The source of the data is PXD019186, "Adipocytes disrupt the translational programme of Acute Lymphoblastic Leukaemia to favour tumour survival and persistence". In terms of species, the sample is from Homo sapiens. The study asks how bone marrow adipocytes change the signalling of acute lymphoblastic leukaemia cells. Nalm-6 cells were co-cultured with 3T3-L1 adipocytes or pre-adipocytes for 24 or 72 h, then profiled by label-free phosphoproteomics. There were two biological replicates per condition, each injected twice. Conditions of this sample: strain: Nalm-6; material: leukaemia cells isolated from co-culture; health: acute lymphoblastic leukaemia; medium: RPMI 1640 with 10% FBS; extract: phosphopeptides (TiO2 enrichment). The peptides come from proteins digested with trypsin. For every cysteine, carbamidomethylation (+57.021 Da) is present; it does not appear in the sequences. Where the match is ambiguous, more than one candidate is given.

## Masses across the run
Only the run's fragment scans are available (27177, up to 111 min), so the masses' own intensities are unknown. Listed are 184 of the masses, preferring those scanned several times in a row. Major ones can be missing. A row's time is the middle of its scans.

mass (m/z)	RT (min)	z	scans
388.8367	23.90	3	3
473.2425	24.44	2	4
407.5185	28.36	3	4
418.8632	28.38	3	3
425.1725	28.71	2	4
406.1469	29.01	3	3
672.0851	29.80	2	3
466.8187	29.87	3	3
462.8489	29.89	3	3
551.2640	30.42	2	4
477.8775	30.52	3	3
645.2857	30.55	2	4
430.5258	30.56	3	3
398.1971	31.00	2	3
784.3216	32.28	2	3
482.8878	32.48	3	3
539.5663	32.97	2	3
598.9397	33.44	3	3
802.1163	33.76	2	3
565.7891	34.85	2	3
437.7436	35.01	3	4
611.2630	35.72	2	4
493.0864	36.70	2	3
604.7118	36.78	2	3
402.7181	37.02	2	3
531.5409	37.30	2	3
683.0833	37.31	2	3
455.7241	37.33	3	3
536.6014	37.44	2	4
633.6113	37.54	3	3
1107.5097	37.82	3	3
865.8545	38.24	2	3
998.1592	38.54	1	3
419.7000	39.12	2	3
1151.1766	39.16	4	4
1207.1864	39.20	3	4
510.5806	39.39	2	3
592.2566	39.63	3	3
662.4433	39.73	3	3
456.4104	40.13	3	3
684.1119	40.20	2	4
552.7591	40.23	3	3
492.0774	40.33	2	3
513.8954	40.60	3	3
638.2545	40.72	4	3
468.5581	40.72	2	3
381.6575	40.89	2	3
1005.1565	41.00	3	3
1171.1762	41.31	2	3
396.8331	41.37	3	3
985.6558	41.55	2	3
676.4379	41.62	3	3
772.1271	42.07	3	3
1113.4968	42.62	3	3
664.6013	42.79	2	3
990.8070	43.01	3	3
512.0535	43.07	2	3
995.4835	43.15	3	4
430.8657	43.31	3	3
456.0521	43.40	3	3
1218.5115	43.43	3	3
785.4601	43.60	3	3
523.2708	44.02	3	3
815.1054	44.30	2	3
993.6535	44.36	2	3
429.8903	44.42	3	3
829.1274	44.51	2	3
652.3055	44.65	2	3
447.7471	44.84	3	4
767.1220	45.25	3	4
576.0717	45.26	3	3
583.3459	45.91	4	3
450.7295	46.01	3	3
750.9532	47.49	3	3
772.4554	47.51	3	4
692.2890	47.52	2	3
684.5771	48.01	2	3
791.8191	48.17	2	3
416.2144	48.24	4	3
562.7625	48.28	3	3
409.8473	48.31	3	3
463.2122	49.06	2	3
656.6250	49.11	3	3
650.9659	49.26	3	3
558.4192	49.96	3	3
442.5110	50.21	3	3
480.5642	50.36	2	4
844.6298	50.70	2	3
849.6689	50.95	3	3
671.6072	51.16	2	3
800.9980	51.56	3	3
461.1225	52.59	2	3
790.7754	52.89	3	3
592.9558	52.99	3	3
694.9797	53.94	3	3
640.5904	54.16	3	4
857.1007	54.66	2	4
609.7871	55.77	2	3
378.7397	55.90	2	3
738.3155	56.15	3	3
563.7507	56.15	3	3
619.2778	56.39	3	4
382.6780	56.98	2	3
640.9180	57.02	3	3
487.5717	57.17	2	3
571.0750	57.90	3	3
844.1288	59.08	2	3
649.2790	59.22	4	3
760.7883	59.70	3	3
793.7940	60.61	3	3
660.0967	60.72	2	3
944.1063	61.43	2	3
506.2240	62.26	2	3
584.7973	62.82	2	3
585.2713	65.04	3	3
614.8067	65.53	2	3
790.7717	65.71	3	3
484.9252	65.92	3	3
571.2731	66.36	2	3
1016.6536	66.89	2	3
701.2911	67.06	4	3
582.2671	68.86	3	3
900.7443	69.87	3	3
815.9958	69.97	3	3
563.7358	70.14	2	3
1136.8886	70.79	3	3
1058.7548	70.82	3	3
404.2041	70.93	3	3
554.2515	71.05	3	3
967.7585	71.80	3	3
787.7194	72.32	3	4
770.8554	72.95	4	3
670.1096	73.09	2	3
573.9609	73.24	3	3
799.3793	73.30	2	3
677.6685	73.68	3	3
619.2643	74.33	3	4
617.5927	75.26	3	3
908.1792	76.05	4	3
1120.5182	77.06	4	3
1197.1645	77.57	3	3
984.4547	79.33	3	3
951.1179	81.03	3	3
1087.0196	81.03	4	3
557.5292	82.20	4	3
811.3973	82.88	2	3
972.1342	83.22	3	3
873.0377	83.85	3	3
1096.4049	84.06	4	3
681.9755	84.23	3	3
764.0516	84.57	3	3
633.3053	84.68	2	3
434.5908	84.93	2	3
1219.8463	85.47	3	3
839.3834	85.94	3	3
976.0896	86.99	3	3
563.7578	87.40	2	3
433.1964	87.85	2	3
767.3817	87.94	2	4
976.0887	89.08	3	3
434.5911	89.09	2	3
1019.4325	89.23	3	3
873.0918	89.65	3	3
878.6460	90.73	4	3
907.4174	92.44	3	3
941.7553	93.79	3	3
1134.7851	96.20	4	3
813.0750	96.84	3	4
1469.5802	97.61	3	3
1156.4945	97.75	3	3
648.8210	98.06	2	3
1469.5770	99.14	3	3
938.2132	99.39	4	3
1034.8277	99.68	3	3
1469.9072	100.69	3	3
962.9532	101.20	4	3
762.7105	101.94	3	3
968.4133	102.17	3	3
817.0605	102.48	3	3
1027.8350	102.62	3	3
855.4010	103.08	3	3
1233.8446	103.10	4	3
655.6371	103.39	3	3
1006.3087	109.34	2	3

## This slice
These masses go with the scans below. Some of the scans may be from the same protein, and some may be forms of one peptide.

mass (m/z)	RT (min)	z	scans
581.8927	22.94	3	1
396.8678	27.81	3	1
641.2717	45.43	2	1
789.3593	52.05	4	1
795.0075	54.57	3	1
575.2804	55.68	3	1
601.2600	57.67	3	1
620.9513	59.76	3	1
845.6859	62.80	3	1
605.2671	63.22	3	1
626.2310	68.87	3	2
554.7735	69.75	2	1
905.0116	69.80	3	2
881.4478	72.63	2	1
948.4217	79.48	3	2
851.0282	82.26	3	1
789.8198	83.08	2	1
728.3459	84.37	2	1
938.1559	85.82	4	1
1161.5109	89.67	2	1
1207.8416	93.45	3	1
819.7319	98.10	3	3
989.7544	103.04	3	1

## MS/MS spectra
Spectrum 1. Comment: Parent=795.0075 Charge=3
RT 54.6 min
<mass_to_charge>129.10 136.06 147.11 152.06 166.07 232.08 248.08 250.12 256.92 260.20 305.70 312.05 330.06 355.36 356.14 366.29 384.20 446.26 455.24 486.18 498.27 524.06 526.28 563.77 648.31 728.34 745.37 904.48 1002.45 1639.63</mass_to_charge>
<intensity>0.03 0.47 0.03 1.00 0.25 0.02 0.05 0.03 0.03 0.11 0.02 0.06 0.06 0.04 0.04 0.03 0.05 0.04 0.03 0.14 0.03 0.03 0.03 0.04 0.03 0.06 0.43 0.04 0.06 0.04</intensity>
Marked peaks:
m/z 147.11: y1 +K
m/z 260.20: y2 +I
m/z 446.26: y4 +AD
m/z 745.37: y7 +PSD
m/z 384.20: b3 +FVH
m/z 455.24: b4 +A
m/z 526.28: b5 +A
m/z 728.34: b7 +DS
m/z 129.10: y1-H2O
m/z 563.77: y11-H3PO4++
m/z 486.18: int. PSDAD
What it could be:
1. FVHAADSSQSES[+79.9663]PSQPSDADIK (medium)
2. FVHAADSSQSESPS[+79.9663]QPSDADIK (very low)

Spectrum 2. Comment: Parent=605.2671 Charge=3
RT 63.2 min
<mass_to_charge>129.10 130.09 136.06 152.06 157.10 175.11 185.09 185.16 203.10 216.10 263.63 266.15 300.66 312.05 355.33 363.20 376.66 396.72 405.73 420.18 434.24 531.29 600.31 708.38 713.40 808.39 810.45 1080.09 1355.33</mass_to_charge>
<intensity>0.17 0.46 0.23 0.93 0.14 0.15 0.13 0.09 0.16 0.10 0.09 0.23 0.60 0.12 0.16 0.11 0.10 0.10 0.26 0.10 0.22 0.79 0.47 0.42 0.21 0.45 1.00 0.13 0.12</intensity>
Marked peaks:
m/z 363.20: y3 +STR
m/z 434.24: y4 +A
m/z 531.29: y5 +P
m/z 266.15: y5++
m/z 203.10: b2 +TT
m/z 600.31: y6-H3PO4
m/z 300.66: y6-H3PO4++
m/z 713.40: y7-H3PO4
m/z 810.45: y8-H3PO4
m/z 405.73: y8-H3PO4++
m/z 185.09: b2-H2O
m/z 808.39: b8-H3PO4
m/z 175.11: a2
m/z 216.10: int. SQ
What it could be:
1. TTSQAHS[+79.9663]LPLS[+79.9663]PASTR (low)
2. TTS[+79.9663]QAHSLPLS[+79.9663]PASTR (very low)
3. T[+79.9663]TSQAHSLPLS[+79.9663]PASTR (very low)

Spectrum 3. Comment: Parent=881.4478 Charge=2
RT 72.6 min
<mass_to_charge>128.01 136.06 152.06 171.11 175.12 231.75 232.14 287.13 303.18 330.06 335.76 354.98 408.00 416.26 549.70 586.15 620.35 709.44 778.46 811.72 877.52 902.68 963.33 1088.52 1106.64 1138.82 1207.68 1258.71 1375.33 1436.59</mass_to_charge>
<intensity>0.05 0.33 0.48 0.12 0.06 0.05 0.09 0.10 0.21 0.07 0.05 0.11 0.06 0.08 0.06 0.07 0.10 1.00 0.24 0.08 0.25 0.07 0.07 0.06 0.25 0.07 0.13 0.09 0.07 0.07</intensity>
Marked peaks:
m/z 175.12: y1 +R
m/z 232.14: y2 +G
m/z 303.18: y3 +A
m/z 416.26: y4 +I
m/z 709.44: y7 +PPV
m/z 171.11: b2 +AV
m/z 778.46: y8-H3PO4
m/z 877.52: y9-H3PO4
m/z 1106.64: y11-H3PO4
m/z 1207.68: y12-H3PO4
m/z 287.13: int. TGQ
What it could be:
1. AVTGQTTQVS[+79.9663]PPVIAGR (high)

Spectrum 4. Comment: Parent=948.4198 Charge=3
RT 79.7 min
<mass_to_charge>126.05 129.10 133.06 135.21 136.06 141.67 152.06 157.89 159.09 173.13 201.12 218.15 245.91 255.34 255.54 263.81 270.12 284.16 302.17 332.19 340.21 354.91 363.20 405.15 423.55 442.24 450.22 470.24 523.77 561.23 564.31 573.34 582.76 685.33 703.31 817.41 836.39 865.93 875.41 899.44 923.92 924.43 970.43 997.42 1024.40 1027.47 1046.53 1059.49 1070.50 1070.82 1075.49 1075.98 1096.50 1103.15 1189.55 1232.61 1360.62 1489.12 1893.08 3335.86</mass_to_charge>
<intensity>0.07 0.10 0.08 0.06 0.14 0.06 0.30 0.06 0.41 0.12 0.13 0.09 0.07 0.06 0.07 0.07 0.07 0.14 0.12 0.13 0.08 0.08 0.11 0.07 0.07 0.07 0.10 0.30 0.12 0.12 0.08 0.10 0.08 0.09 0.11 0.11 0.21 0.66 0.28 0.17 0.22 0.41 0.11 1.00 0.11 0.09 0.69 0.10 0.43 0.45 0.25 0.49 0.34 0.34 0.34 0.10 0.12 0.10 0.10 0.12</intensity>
Marked peaks:
m/z 836.39: y9
m/z 1046.53: y11 +PL
m/z 523.77: y11++
m/z 923.92: y19++
m/z 997.42: b10
m/z 129.10: y1-H2O
m/z 703.31: b8-H3PO4
m/z 899.44: b10-H3PO4
m/z 450.22: b10-H3PO4++
m/z 1027.47: b22-H3PO4++
m/z 363.20: int. PPPA
m/z 924.43: y19++ iso1
What it could be:
1. GGPTSHPS[+79.9663]PVPPPASS[+79.9663]PSPLSGSALCGGK (very low)
2. GGPTSHPS[+79.9663]PVPPPASSPS[+79.9663]PLSGSALCGGK (very low)
3. GGPTSHPS[+79.9663]PVPPPAS[+79.9663]SPSPLSGSALCGGK (very low)

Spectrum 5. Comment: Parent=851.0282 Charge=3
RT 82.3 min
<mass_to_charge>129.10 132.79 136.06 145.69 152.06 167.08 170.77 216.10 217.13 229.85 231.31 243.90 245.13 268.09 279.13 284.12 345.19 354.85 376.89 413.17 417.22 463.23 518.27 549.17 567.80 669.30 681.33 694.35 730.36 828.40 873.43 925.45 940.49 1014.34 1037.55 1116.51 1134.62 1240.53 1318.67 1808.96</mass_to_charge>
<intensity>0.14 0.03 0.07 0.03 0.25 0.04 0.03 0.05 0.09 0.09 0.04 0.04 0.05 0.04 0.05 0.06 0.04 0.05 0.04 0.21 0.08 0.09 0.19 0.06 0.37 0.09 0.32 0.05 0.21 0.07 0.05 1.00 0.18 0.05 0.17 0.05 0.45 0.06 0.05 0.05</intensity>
Marked peaks:
m/z 417.22: y4
m/z 518.27: y5 +T
m/z 681.33: y6 +Y
m/z 828.40: y7 +F
m/z 925.45: y8 +P
m/z 463.23: y8++
m/z 669.30: y12++
m/z 284.12: int. PGE
m/z 413.17: int. PGEE
What it could be:
1. LKSVEDEMDS[+79.9663]PGEEPFYTGQGR (medium)
2. LKS[+79.9663]VEDEMDSPGEEPFYTGQGR (very low)

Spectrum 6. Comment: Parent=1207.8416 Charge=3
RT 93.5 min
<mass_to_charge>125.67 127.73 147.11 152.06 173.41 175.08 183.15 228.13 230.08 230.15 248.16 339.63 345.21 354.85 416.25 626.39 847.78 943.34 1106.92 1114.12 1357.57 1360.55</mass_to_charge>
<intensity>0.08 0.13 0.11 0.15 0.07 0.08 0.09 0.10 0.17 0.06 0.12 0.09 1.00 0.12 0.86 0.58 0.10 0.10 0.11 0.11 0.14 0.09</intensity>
Marked peaks:
m/z 147.11: y1 +K
m/z 248.16: y2 +T
m/z 345.21: y3 +P
m/z 416.25: y4 +A
m/z 626.39: y6 +PI
m/z 1357.57: y12
m/z 230.15: y2-H2O
m/z 228.13: int. VQ
What it could be:
1. YM[+15.9949]AENPTAGVVQEEEEDNLEYDS[+79.9663]DGNPIAPTK (low)
2. YM[+15.9949]AENPTAGVVQEEEEDNLEY[+79.9663]DSDGNPIAPTK (very low)

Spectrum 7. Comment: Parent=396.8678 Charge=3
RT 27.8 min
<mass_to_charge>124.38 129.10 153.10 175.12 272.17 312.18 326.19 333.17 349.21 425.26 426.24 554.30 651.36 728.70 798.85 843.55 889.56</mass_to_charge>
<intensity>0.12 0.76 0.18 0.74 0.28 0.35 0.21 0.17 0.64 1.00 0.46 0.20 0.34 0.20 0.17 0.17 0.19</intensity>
Marked peaks:
m/z 175.12: y1 +R
m/z 312.18: y2 +H
m/z 425.26: y3 +I
m/z 554.30: y4 +E
m/z 651.36: y5 +P
m/z 326.19: y5++
What it could be:
1. NKKS[+79.9663]PEIHR (fairly high)

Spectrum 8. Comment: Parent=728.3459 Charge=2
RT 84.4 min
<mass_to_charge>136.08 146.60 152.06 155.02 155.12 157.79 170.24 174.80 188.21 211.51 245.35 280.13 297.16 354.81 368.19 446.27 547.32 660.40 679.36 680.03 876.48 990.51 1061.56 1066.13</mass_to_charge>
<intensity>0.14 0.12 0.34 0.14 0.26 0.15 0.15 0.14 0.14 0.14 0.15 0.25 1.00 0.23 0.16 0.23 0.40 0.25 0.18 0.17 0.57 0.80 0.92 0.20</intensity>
Marked peaks:
m/z 446.27: y4
m/z 547.32: y5 +T
m/z 660.40: y6 +I
m/z 876.48: y8 +TD
m/z 990.51: y9 +N
m/z 1061.56: y10 +A
m/z 297.16: b3-H3PO4
m/z 368.19: b4-H3PO4
m/z 679.36: precursor-H3PO4++
What it could be:
1. S[+79.9663]LNANTDITSLAR (high)

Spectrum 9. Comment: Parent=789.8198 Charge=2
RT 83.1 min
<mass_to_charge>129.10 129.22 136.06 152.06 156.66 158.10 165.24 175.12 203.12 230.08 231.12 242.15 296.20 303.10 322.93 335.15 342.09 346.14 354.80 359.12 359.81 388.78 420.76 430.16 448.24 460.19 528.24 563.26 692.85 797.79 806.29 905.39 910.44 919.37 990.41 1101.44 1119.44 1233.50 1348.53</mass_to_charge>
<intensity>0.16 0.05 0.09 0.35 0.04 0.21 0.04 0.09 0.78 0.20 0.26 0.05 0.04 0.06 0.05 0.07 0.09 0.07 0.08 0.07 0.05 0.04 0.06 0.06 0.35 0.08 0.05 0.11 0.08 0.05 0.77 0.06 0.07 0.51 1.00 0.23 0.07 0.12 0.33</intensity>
Marked peaks:
m/z 175.12: y1 +R
m/z 919.37: y7
m/z 990.41: y8 +A
m/z 1119.44: y9 +E
m/z 460.19: b5
m/z 1101.44: y9-H2O
m/z 346.14: int. M[+15.9949]PT
What it could be:
1. GM[+15.9949]PTGEAMVAFES[+79.9663]R (fairly high)

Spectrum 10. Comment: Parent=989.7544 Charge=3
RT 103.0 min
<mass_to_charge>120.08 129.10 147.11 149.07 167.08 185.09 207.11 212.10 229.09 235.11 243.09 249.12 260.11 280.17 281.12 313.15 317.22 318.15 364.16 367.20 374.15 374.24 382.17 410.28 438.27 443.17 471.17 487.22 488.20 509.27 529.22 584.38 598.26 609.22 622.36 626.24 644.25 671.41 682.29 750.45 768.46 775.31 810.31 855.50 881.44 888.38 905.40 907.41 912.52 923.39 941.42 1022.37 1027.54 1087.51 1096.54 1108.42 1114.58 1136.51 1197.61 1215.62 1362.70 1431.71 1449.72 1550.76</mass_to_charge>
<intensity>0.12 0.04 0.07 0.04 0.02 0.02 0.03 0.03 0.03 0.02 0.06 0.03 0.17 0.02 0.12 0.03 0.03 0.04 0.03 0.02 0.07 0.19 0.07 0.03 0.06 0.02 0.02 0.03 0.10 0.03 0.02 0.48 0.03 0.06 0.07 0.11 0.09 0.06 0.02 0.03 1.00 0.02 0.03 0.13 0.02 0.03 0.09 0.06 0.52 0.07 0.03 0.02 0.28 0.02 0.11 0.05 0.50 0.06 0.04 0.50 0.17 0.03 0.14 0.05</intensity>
Marked peaks:
m/z 147.11: y1 +K
m/z 317.22: y3 +GI
m/z 374.24: y4 +G
m/z 584.38: y6 +PL
m/z 671.41: y7 +S
m/z 768.46: y8 +P
m/z 855.50: y9 +S
m/z 912.52: y10 +G
m/z 1027.54: y11 +D
m/z 1114.58: y12 +S
m/z 1215.62: y13 +T
m/z 1362.70: y14 +F
m/z 1449.72: y15 +S
m/z 1550.76: y16 +T
m/z 881.44: y18++ +PN
m/z 260.11: b2 +MQ
m/z 374.15: b3 +N
m/z 488.20: b4 +N
m/z 129.10: y1-H2O
m/z 750.45: y8-H2O
m/z 1197.61: y13-H2O
m/z 1431.71: y15-H2O
m/z 471.17: b4-NH3
m/z 644.25: b6-H3PO4
m/z 941.42: b9-H3PO4
m/z 1022.37: b9-NH3
m/z 1108.42: b10-H3PO4
m/z 167.08: int. PS-H2O
m/z 185.09: int. PS
m/z 207.11: int. SF-CO
m/z 212.10: int. PN
m/z 229.09: int. NN
m/z 235.11: int. SF
m/z 249.12: int. FT
m/z 313.15: int. PNT
m/z 438.27: int. PLGGI
m/z 509.27: int. PSPLGG
m/z 120.08: imm(F)
What it could be:
1. MQNNSS[+79.9663]PSIS[+79.9663]PNTSFTSDGSPSPLGGIK (medium)
2. MQNNS[+79.9663]SPSIS[+79.9663]PNTSFTSDGSPSPLGGIK (very low)
3. MQNNSSPS[+79.9663]IS[+79.9663]PNTSFTSDGSPSPLGGIK (very low)

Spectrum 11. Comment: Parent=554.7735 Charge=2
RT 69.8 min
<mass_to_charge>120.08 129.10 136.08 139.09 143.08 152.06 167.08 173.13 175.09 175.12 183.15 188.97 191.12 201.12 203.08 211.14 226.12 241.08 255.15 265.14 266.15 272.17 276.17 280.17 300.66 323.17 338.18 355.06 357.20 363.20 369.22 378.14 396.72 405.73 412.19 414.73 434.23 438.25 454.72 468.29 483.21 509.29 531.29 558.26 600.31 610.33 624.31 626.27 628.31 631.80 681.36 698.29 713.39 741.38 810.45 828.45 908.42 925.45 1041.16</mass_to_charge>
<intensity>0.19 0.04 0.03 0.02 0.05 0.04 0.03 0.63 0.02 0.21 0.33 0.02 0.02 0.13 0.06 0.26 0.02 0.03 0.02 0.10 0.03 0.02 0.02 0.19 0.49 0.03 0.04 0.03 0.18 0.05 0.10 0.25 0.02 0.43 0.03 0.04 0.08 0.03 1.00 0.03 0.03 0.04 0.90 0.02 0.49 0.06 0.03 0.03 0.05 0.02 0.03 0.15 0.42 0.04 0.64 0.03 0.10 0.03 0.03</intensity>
Marked peaks:
m/z 175.12: y1 +R
m/z 276.17: y2 +T
m/z 363.20: y3 +S
m/z 434.23: y4 +A
m/z 531.29: y5 +P
m/z 266.15: y5++
m/z 698.29: y6 +S[+79.9663]
m/z 908.42: y8 +PL
m/z 454.72: y8++
m/z 201.12: b2 +SL
m/z 600.31: y6-H3PO4
m/z 300.66: y6-H3PO4++
m/z 713.39: y7-H3PO4
m/z 357.20: y7-H3PO4++
m/z 810.45: y8-H3PO4
m/z 405.73: y8-H3PO4++
m/z 280.17: b3-H2O
m/z 173.13: a2
m/z 183.15: int. LP-CO
m/z 211.14: int. LP
m/z 378.14: int. PLS[+79.9663]
What it could be:
1. SLPLS[+79.9663]PASTR (high)

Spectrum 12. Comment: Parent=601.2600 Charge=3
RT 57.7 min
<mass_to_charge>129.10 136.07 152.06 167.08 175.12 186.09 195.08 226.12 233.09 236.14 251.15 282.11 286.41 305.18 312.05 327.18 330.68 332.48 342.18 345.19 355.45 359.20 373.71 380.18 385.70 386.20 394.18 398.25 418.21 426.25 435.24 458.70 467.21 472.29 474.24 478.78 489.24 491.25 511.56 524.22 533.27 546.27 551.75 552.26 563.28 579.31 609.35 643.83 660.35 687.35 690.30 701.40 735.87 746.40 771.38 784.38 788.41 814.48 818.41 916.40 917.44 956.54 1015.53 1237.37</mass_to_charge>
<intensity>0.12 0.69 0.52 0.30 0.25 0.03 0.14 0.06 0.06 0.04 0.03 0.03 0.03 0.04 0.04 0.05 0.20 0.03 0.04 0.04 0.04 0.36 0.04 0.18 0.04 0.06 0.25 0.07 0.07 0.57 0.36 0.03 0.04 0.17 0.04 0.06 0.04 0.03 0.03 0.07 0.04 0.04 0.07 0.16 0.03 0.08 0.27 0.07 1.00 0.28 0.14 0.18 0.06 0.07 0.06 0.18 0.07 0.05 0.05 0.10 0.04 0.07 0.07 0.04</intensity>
Marked peaks:
m/z 175.12: y1 +R
m/z 435.24: y3 +PY
m/z 660.35: y5 +PQ
m/z 330.68: y5++
m/z 788.41: y6 +Q
m/z 524.22: b4
m/z 418.21: y3-NH3
m/z 546.27: y4-NH3
m/z 771.38: y6-NH3
m/z 327.18: b3-H3PO4
m/z 426.25: b4-H3PO4
m/z 690.30: b6-H3PO4
m/z 394.18: b7-H3PO4++
m/z 458.70: b8-H3PO4++
m/z 226.12: int. QP
What it could be:
1. RTS[+79.9663]VPS[+79.9663]PEQPQPYR (low)
2. RT[+79.9663]SVPS[+79.9663]PEQPQPYR (very low)

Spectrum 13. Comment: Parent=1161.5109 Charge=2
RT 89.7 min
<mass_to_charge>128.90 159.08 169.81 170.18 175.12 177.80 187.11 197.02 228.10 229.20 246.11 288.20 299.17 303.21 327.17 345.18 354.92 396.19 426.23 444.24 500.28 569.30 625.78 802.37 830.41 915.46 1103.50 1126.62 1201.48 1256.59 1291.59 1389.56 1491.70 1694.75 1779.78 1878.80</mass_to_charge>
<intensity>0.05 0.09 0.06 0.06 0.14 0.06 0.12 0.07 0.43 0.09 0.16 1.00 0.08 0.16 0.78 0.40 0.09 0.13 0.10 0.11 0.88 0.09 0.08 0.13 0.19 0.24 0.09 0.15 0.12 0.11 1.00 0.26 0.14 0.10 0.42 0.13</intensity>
Marked peaks:
m/z 175.12: y1 +R
m/z 288.20: y2 +L
m/z 500.28: y4 +PD
m/z 1201.48: y10
m/z 1389.56: y12 +ST
m/z 1878.80: y17
m/z 159.08: b2 +SA
m/z 246.11: b3 +S
m/z 345.18: b4 +V
m/z 444.24: b5 +V
m/z 569.30: y5-H3PO4
m/z 830.41: y7-H3PO4
m/z 1103.50: y10-H3PO4
m/z 1291.59: y12-H3PO4
m/z 1491.70: y14-H3PO4
m/z 228.10: b3-H2O
m/z 327.17: b4-H2O
m/z 426.23: b5-H2O
m/z 802.37: b9-H2O
m/z 915.46: b10-H2O
m/z 187.11: int. SV
What it could be:
1. SASVVSSDSISTSADNFS[+79.9663]PDLR (high)

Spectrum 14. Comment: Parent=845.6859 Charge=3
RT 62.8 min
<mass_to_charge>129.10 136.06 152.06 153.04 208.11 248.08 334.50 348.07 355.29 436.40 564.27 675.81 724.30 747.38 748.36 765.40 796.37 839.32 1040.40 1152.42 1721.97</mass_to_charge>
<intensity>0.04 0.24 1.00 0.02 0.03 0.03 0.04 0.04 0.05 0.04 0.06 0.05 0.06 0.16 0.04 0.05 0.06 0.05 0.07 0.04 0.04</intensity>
Marked peaks:
m/z 564.27: y5
m/z 724.30: y6 +C
m/z 839.32: y7 +D
m/z 1040.40: y9 +NS
m/z 1152.42: y10-NH3
What it could be:
1. KLDFNS[+79.9663]PGGSSPVENSDCSTNSR (very low)
2. KLDFNSPGGSS[+79.9663]PVENSDCSTNSR (very low)
3. KLDFNSPGGS[+79.9663]SPVENSDCSTNSR (very low)

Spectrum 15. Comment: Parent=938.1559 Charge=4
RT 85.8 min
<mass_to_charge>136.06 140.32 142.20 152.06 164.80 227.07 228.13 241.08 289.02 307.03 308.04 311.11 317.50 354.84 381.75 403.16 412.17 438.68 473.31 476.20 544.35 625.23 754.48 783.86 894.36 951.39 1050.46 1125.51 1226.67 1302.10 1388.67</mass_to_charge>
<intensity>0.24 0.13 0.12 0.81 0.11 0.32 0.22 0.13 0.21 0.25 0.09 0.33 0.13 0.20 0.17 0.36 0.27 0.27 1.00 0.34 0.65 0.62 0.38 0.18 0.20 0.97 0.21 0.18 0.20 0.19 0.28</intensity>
Marked peaks:
m/z 473.31: y4
m/z 544.35: y5 +A
m/z 754.48: y7 +PI
m/z 311.11: b2 +YM[+15.9949]
m/z 625.23: b5 +AEN
m/z 894.36: b8 +PTA
m/z 951.39: b9 +G
m/z 1050.46: b10 +V
m/z 228.13: int. VQ
What it could be:
1. YM[+15.9949]AENPTAGVVQEEEEDNLEYDS[+79.9663]DGNPIAPTKK (medium)
2. YM[+15.9949]AENPTAGVVQEEEEDNLEY[+79.9663]DSDGNPIAPTKK (very low)

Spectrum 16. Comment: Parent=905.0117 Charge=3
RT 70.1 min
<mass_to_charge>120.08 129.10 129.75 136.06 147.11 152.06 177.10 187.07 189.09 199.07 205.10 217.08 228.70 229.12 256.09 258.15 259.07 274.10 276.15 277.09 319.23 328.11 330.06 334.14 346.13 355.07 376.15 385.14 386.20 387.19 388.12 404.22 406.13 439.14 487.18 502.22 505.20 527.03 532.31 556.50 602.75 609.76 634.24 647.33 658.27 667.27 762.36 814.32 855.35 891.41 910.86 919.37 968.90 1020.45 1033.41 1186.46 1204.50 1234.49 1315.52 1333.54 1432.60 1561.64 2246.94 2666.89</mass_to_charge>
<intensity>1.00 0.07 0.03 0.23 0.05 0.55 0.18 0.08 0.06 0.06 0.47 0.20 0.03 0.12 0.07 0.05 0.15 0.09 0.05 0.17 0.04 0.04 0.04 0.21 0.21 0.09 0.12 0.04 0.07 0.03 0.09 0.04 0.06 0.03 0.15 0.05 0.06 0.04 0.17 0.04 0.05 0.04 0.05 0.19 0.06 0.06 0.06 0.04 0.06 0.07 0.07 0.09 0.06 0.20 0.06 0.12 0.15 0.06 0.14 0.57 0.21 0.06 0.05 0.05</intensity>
Marked peaks:
m/z 147.11: y1 +K
m/z 276.15: y2 +E
m/z 404.22: y3 +Q
m/z 532.31: y4 +K
m/z 647.33: y5 +D
m/z 762.36: y6 +D
m/z 891.41: y7 +E
m/z 1020.45: y8 +E
m/z 205.10: b2 +FG
m/z 334.14: b3 +E
m/z 129.10: y1-H2O
m/z 258.15: y2-H2O
m/z 386.20: y3-H2O
m/z 387.19: y3-NH3
m/z 1204.50: y10-H3PO4
m/z 602.75: y10-H3PO4++
m/z 1333.54: y11-H3PO4
m/z 667.27: y11-H3PO4++
m/z 1432.60: y12-H3PO4
m/z 1561.64: y13-H3PO4
m/z 919.37: y15-H3PO4++
m/z 968.90: y16-H3PO4++
m/z 1033.41: y17-H3PO4++
m/z 1234.49: y21-H3PO4++
m/z 177.10: a2
m/z 187.07: int. GE
m/z 189.09: int. ES-CO
m/z 199.07: int. ES-H2O
m/z 217.08: int. ES
m/z 229.12: int. EV
m/z 256.09: int. GES-H2O
m/z 259.07: int. EM[+15.9949]-H2O
m/z 274.10: int. GES
m/z 277.09: int. EM[+15.9949]
m/z 328.11: int. ESE-H2O
m/z 346.13: int. ESE
m/z 376.15: int. VEM[+15.9949]
m/z 388.12: int. EM[+15.9949]E-H2O
m/z 406.13: int. EM[+15.9949]E
m/z 505.20: int. EVEM[+15.9949]
m/z 120.08: imm(F)
What it could be:
1. FGESEEVEM[+15.9949]EVES[+79.9663]DEEDDKQEK (high)

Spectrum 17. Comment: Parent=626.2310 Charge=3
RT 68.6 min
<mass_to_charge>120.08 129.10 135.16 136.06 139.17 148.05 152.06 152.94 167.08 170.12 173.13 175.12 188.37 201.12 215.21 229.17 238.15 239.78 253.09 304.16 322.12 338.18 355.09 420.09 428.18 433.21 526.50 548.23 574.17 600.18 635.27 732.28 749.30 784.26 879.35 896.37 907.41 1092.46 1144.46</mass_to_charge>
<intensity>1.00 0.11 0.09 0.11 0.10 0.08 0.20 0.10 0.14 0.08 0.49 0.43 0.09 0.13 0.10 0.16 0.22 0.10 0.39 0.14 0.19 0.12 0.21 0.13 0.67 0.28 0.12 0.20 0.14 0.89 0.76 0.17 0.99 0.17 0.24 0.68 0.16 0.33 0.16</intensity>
Marked peaks:
m/z 175.12: y1 +R
m/z 304.16: y2 +E
m/z 433.21: y3 +E
m/z 548.23: y4 +D
m/z 635.27: y5 +S
m/z 749.30: y6 +N
m/z 896.37: y7 +F
m/z 253.09: b2 +DH
m/z 420.09: b3 +S[+79.9663]
m/z 732.28: y6-NH3
m/z 879.35: y7-NH3
m/z 322.12: b3-H3PO4
m/z 600.18: b5-H3PO4
m/z 784.26: b7-H3PO4
m/z 120.08: imm(F)
What it could be:
1. DHS[+79.9663]PT[+79.9663]PSVFNSDEER (fairly high)

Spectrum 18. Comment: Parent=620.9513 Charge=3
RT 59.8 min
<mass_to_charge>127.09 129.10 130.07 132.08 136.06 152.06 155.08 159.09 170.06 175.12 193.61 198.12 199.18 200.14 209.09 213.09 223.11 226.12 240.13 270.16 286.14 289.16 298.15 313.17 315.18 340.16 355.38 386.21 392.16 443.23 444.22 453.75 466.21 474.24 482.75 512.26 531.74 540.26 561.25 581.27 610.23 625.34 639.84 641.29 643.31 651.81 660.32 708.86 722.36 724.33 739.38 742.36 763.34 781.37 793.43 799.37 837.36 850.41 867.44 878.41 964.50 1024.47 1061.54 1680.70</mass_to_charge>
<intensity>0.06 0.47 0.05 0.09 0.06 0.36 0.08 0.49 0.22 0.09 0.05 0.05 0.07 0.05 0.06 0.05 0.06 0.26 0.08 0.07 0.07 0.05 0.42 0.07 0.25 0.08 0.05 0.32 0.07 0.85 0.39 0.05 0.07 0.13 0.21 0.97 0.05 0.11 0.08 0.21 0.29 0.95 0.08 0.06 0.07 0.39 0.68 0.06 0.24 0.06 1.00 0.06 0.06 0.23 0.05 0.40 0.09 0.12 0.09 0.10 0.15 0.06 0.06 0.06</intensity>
Marked peaks:
m/z 175.12: y1 +R
m/z 289.16: y3 +GG
m/z 386.21: y4 +P
m/z 193.61: y4++
m/z 443.23: y5 +G
m/z 610.23: y6 +S[+79.9663]
m/z 837.36: y8 +NL
m/z 531.74: y10++ +PQ
m/z 315.18: b2 +WK
m/z 444.22: b3 +E
m/z 742.36: b7
m/z 799.37: b8 +G
m/z 512.26: y6-H3PO4
m/z 625.34: y7-H3PO4
m/z 313.17: y7-H3PO4++
m/z 739.38: y8-H3PO4
m/z 867.44: y9-H3PO4
m/z 964.50: y10-H3PO4
m/z 482.75: y10-H3PO4++
m/z 660.32: y15-H3PO4++
m/z 298.15: b2-NH3
m/z 581.27: b5-NH3
m/z 724.33: b7-H2O
m/z 781.37: b8-H2O
m/z 878.41: b9-H2O
m/z 561.25: b11-NH3++
m/z 127.09: int. PG-CO
m/z 155.08: int. PG
m/z 198.12: int. PQ-CO
m/z 226.12: int. PQ
m/z 340.16: int. PQN
m/z 159.09: imm(W)
What it could be:
1. WKEPGSGGPQNLS[+79.9663]GPGGR (high)

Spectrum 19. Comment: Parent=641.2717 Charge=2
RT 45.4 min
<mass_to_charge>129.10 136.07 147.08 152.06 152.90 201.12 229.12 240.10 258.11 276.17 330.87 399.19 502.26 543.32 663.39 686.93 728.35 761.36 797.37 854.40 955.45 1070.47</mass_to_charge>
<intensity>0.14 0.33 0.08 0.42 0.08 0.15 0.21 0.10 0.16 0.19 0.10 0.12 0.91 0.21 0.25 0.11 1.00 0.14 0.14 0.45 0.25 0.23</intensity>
Marked peaks:
m/z 276.17: y2 +TR
m/z 502.26: y4 +PE
m/z 728.35: y6 +PE
m/z 229.12: b2 +LD
m/z 797.37: y7-H3PO4
m/z 399.19: y7-H3PO4++
m/z 854.40: y8-H3PO4
m/z 955.45: y9-H3PO4
m/z 1070.47: y10-H3PO4
m/z 201.12: a2
What it could be:
1. LDTGS[+79.9663]PEPETR (high)

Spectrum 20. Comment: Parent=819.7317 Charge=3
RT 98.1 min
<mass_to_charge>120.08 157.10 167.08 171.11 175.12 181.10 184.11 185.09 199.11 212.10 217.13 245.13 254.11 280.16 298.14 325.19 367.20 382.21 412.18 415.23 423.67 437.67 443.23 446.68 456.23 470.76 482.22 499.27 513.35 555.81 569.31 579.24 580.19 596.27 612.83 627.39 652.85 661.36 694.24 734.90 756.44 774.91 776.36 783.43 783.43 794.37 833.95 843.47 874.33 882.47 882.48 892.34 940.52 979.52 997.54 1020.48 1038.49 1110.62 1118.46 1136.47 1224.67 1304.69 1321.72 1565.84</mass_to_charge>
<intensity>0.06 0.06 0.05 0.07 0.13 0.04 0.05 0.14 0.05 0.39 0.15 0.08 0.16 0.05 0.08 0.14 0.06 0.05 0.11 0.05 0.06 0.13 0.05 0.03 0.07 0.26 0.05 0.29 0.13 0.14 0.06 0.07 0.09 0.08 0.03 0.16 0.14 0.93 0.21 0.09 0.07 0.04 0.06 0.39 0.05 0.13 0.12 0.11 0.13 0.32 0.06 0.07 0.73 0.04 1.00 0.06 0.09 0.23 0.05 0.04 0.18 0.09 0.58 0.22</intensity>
Marked peaks:
m/z 175.12: y1 +R
m/z 513.35: y4 +PLK
m/z 627.39: y5 +N
m/z 756.44: y6 +E
m/z 843.47: y7 +S
m/z 940.52: y8 +P
m/z 470.76: y8++
m/z 997.54: y9 +G
m/z 499.27: y9++
m/z 1110.62: y10 +L
m/z 555.81: y10++
m/z 1224.67: y11 +N
m/z 612.83: y11++
m/z 1321.72: y12 +P
m/z 661.36: y12++
m/z 734.90: y13++ +F
m/z 1565.84: y14 +P
m/z 783.43: y14++
m/z 833.95: y15++ +T
m/z 882.47: y16++ +P
m/z 185.09: b2 +SP
m/z 580.19: b5 +S[+79.9663]LD
m/z 694.24: b6 +N
m/z 892.34: b8 +PT
m/z 1136.47: b10 +PF
m/z 1304.69: y12-NH3
m/z 652.85: y12-NH3++
m/z 774.91: y14-NH3++
m/z 167.08: b2-H2O
m/z 254.11: b3-H3PO4
m/z 367.20: b4-H3PO4
m/z 482.22: b5-H3PO4
m/z 596.27: b6-H3PO4
m/z 794.37: b8-H3PO4
m/z 874.33: b8-H2O
m/z 1038.49: b10-H3PO4
m/z 1118.46: b10-H2O
m/z 157.10: a2
m/z 171.11: int. LG
m/z 181.10: int. PT-H2O
m/z 184.11: int. NP-CO
m/z 199.11: int. PT
m/z 212.10: int. NP
m/z 217.13: int. PF-CO
m/z 245.13: int. PF
m/z 325.19: int. PNL
m/z 382.21: int. PNLG
m/z 443.23: int. PTPF
m/z 456.23: int. PFPN
m/z 569.31: int. PFPNL
m/z 120.08: imm(F)
What it could be:
1. SPS[+79.9663]LDNPTPFPNLGPSENPLKR (medium)
2. S[+79.9663]PSLDNPTPFPNLGPSENPLKR (very low)

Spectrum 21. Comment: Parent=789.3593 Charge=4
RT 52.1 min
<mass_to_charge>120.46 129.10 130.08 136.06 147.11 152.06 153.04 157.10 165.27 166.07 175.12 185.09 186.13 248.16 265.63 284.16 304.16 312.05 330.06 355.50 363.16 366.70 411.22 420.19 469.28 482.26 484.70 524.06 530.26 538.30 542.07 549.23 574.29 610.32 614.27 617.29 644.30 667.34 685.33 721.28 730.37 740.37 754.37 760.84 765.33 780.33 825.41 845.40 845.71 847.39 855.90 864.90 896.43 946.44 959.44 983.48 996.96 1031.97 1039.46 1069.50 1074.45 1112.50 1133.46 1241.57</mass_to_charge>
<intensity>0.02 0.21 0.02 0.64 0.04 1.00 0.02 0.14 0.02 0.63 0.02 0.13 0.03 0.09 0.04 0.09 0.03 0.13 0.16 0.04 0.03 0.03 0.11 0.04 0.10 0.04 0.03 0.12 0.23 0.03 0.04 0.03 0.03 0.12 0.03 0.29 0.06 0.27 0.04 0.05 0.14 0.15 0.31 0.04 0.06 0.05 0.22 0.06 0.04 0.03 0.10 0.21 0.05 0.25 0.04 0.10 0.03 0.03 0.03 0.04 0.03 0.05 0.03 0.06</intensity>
Marked peaks:
m/z 147.11: y1 +K
m/z 248.16: y2 +T
m/z 411.22: y3 +Y
m/z 482.26: y4 +A
m/z 610.32: y6 +GA
m/z 667.34: y7 +G
m/z 754.37: y8 +S
m/z 825.41: y9 +A
m/z 983.48: y11 +SA
m/z 1241.57: y13 +EE
m/z 685.33: y14++ +K
m/z 864.90: y18++
m/z 946.44: y19++ +Y
m/z 996.96: y20++ +T
m/z 185.09: b2 +SP
m/z 284.16: b3 +V
m/z 469.28: b5 +GK
m/z 129.10: y1-H2O
m/z 855.90: y18-H2O++
m/z 1031.97: y21-NH3++
m/z 538.30: b6-H3PO4
m/z 366.70: b8-H3PO4++
m/z 157.10: a2
m/z 363.16: int. GAAY
What it could be:
1. SPVGKS[+79.9663]PPSTGSTYGSSQKEESAASGGAAYTK (medium)
2. SPVGKSPPS[+79.9663]TGSTYGSSQKEESAASGGAAYTK (very low)
3. SPVGKSPPSTGS[+79.9663]TYGSSQKEESAASGGAAYTK (very low)

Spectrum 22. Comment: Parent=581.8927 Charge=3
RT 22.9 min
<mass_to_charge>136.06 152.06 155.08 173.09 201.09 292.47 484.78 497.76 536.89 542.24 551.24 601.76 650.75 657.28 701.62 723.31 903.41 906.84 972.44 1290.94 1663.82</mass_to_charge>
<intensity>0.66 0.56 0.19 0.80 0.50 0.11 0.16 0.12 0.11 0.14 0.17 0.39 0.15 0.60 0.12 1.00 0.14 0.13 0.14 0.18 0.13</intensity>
Marked peaks:
m/z 903.41: y7
m/z 650.75: y10++ +TES[+79.9663]
m/z 201.09: b2 +AE
m/z 972.44: y8-H3PO4
m/z 551.24: y9-H3PO4++
m/z 601.76: y10-H3PO4++
m/z 723.31: y12-H3PO4++
m/z 173.09: a2
What it could be:
1. AEDQTES[+79.9663]SCESHRK (medium)
2. AEDQTESSCES[+79.9663]HRK (very low)

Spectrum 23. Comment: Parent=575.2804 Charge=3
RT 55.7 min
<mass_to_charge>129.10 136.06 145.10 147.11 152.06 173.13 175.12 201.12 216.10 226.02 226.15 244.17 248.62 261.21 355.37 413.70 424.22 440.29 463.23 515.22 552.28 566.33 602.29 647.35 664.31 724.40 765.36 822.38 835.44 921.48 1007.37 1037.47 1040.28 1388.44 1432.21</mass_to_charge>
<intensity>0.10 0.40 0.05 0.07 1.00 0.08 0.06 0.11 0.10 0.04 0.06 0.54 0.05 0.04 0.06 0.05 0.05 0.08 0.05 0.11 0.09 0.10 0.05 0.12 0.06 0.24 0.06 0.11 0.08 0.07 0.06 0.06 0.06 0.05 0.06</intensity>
Marked peaks:
m/z 147.11: y1 +K
m/z 244.17: y2 +P
m/z 440.29: y4 +PV
m/z 664.31: y6 +GS[+79.9663]
m/z 765.36: y7 +T
m/z 822.38: y8 +G
m/z 1037.47: y10 +SQ
m/z 201.12: b2 +IS
m/z 129.10: y1-H2O
m/z 226.15: y2-H2O
m/z 566.33: y6-H3PO4
m/z 724.40: y8-H3PO4
m/z 173.13: a2
m/z 216.10: int. GTG
What it could be:
1. ISTASQVSQGTGS[+79.9663]PVPK (high)

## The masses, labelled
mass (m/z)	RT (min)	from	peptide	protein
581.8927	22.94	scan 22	AEDQTES[+79.9663]SCESHRK (site uncertain)	MMTAG2
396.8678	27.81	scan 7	NKKS[+79.9663]PEIHR	THRAP3
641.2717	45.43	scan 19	LDTGS[+79.9663]PEPETR	ICE1
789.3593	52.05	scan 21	SPVGKS[+79.9663]PPSTGSTYGSSQKEESAASGGAAYTK (site uncertain)	THRAP3
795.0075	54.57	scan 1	FVHAADSSQSES[+79.9663]PSQPSDADIK (site uncertain)	NFIA
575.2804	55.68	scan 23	ISTASQVSQGTGS[+79.9663]PVPK	YEATS2
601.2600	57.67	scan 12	RTS[+79.9663]VPS[+79.9663]PEQPQPYR (site uncertain)	DENND1A
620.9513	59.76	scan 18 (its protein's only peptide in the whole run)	WKEPGSGGPQNLS[+79.9663]GPGGR	SMG9 (rests on one peptide)
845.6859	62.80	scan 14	KLDFNS[+79.9663]PGGSSPVENSDCSTNSR (only a guess)	ICE1, if the peptide is right
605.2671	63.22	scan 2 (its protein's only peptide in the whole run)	TTSQAHS[+79.9663]LPLS[+79.9663]PASTR (site uncertain)	NFKB1 (rests on one peptide)
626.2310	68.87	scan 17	DHS[+79.9663]PT[+79.9663]PSVFNSDEER	FIP1L1
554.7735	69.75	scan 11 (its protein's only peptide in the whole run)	SLPLS[+79.9663]PASTR	NFKB1 (rests on one peptide)
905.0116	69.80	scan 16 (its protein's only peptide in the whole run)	FGESEEVEM[+15.9949]EVES[+79.9663]DEEDDKQEK	SF3A1 (rests on one peptide)
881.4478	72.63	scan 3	AVTGQTTQVS[+79.9663]PPVIAGR	LIN54
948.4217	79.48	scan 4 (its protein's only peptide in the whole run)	GGPTSHPS[+79.9663]PVPPPASS[+79.9663]PSPLSGSALCGGK (only a guess)	TAF6, if the peptide is right (rests on one peptide)
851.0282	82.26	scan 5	LKSVEDEMDS[+79.9663]PGEEPFYTGQGR (site uncertain)	NFIA
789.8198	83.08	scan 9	GM[+15.9949]PTGEAMVAFES[+79.9663]R	RBM12
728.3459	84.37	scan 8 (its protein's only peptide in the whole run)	S[+79.9663]LNANTDITSLAR	KIFAP3 (rests on one peptide)
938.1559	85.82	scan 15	YM[+15.9949]AENPTAGVVQEEEEDNLEYDS[+79.9663]DGNPIAPTKK (site uncertain)	DDX42
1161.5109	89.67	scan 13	SASVVSSDSISTSADNFS[+79.9663]PDLR	MTMR2
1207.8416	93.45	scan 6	YM[+15.9949]AENPTAGVVQEEEEDNLEYDS[+79.9663]DGNPIAPTK (only a guess)	DDX42, if the peptide is right
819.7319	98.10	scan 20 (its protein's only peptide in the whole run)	SPS[+79.9663]LDNPTPFPNLGPSENPLKR (site uncertain)	IRF3 (rests on one peptide)
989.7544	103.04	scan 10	MQNNSS[+79.9663]PSIS[+79.9663]PNTSFTSDGSPSPLGGIK (site uncertain)	XRN2

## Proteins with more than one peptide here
- Scans 1 and 5: 2 peptides of Nuclear factor 1 A-type (NFIA, Q12857). These scans cover residues 182-203 and 278-299 of its 509 residues.
- Scans 2 and 11: 2 peptides of Nuclear factor NF-kappa-B p105 subunit (NFKB1, P19838). These scans cover residues 897-912 of its 968 residues.
- Scans 7 and 21: 2 peptides of Thyroid hormone receptor-associated protein 3 (THRAP3, Q9Y2W1). These scans cover residues 315-346 and 669-677 of its 955 residues.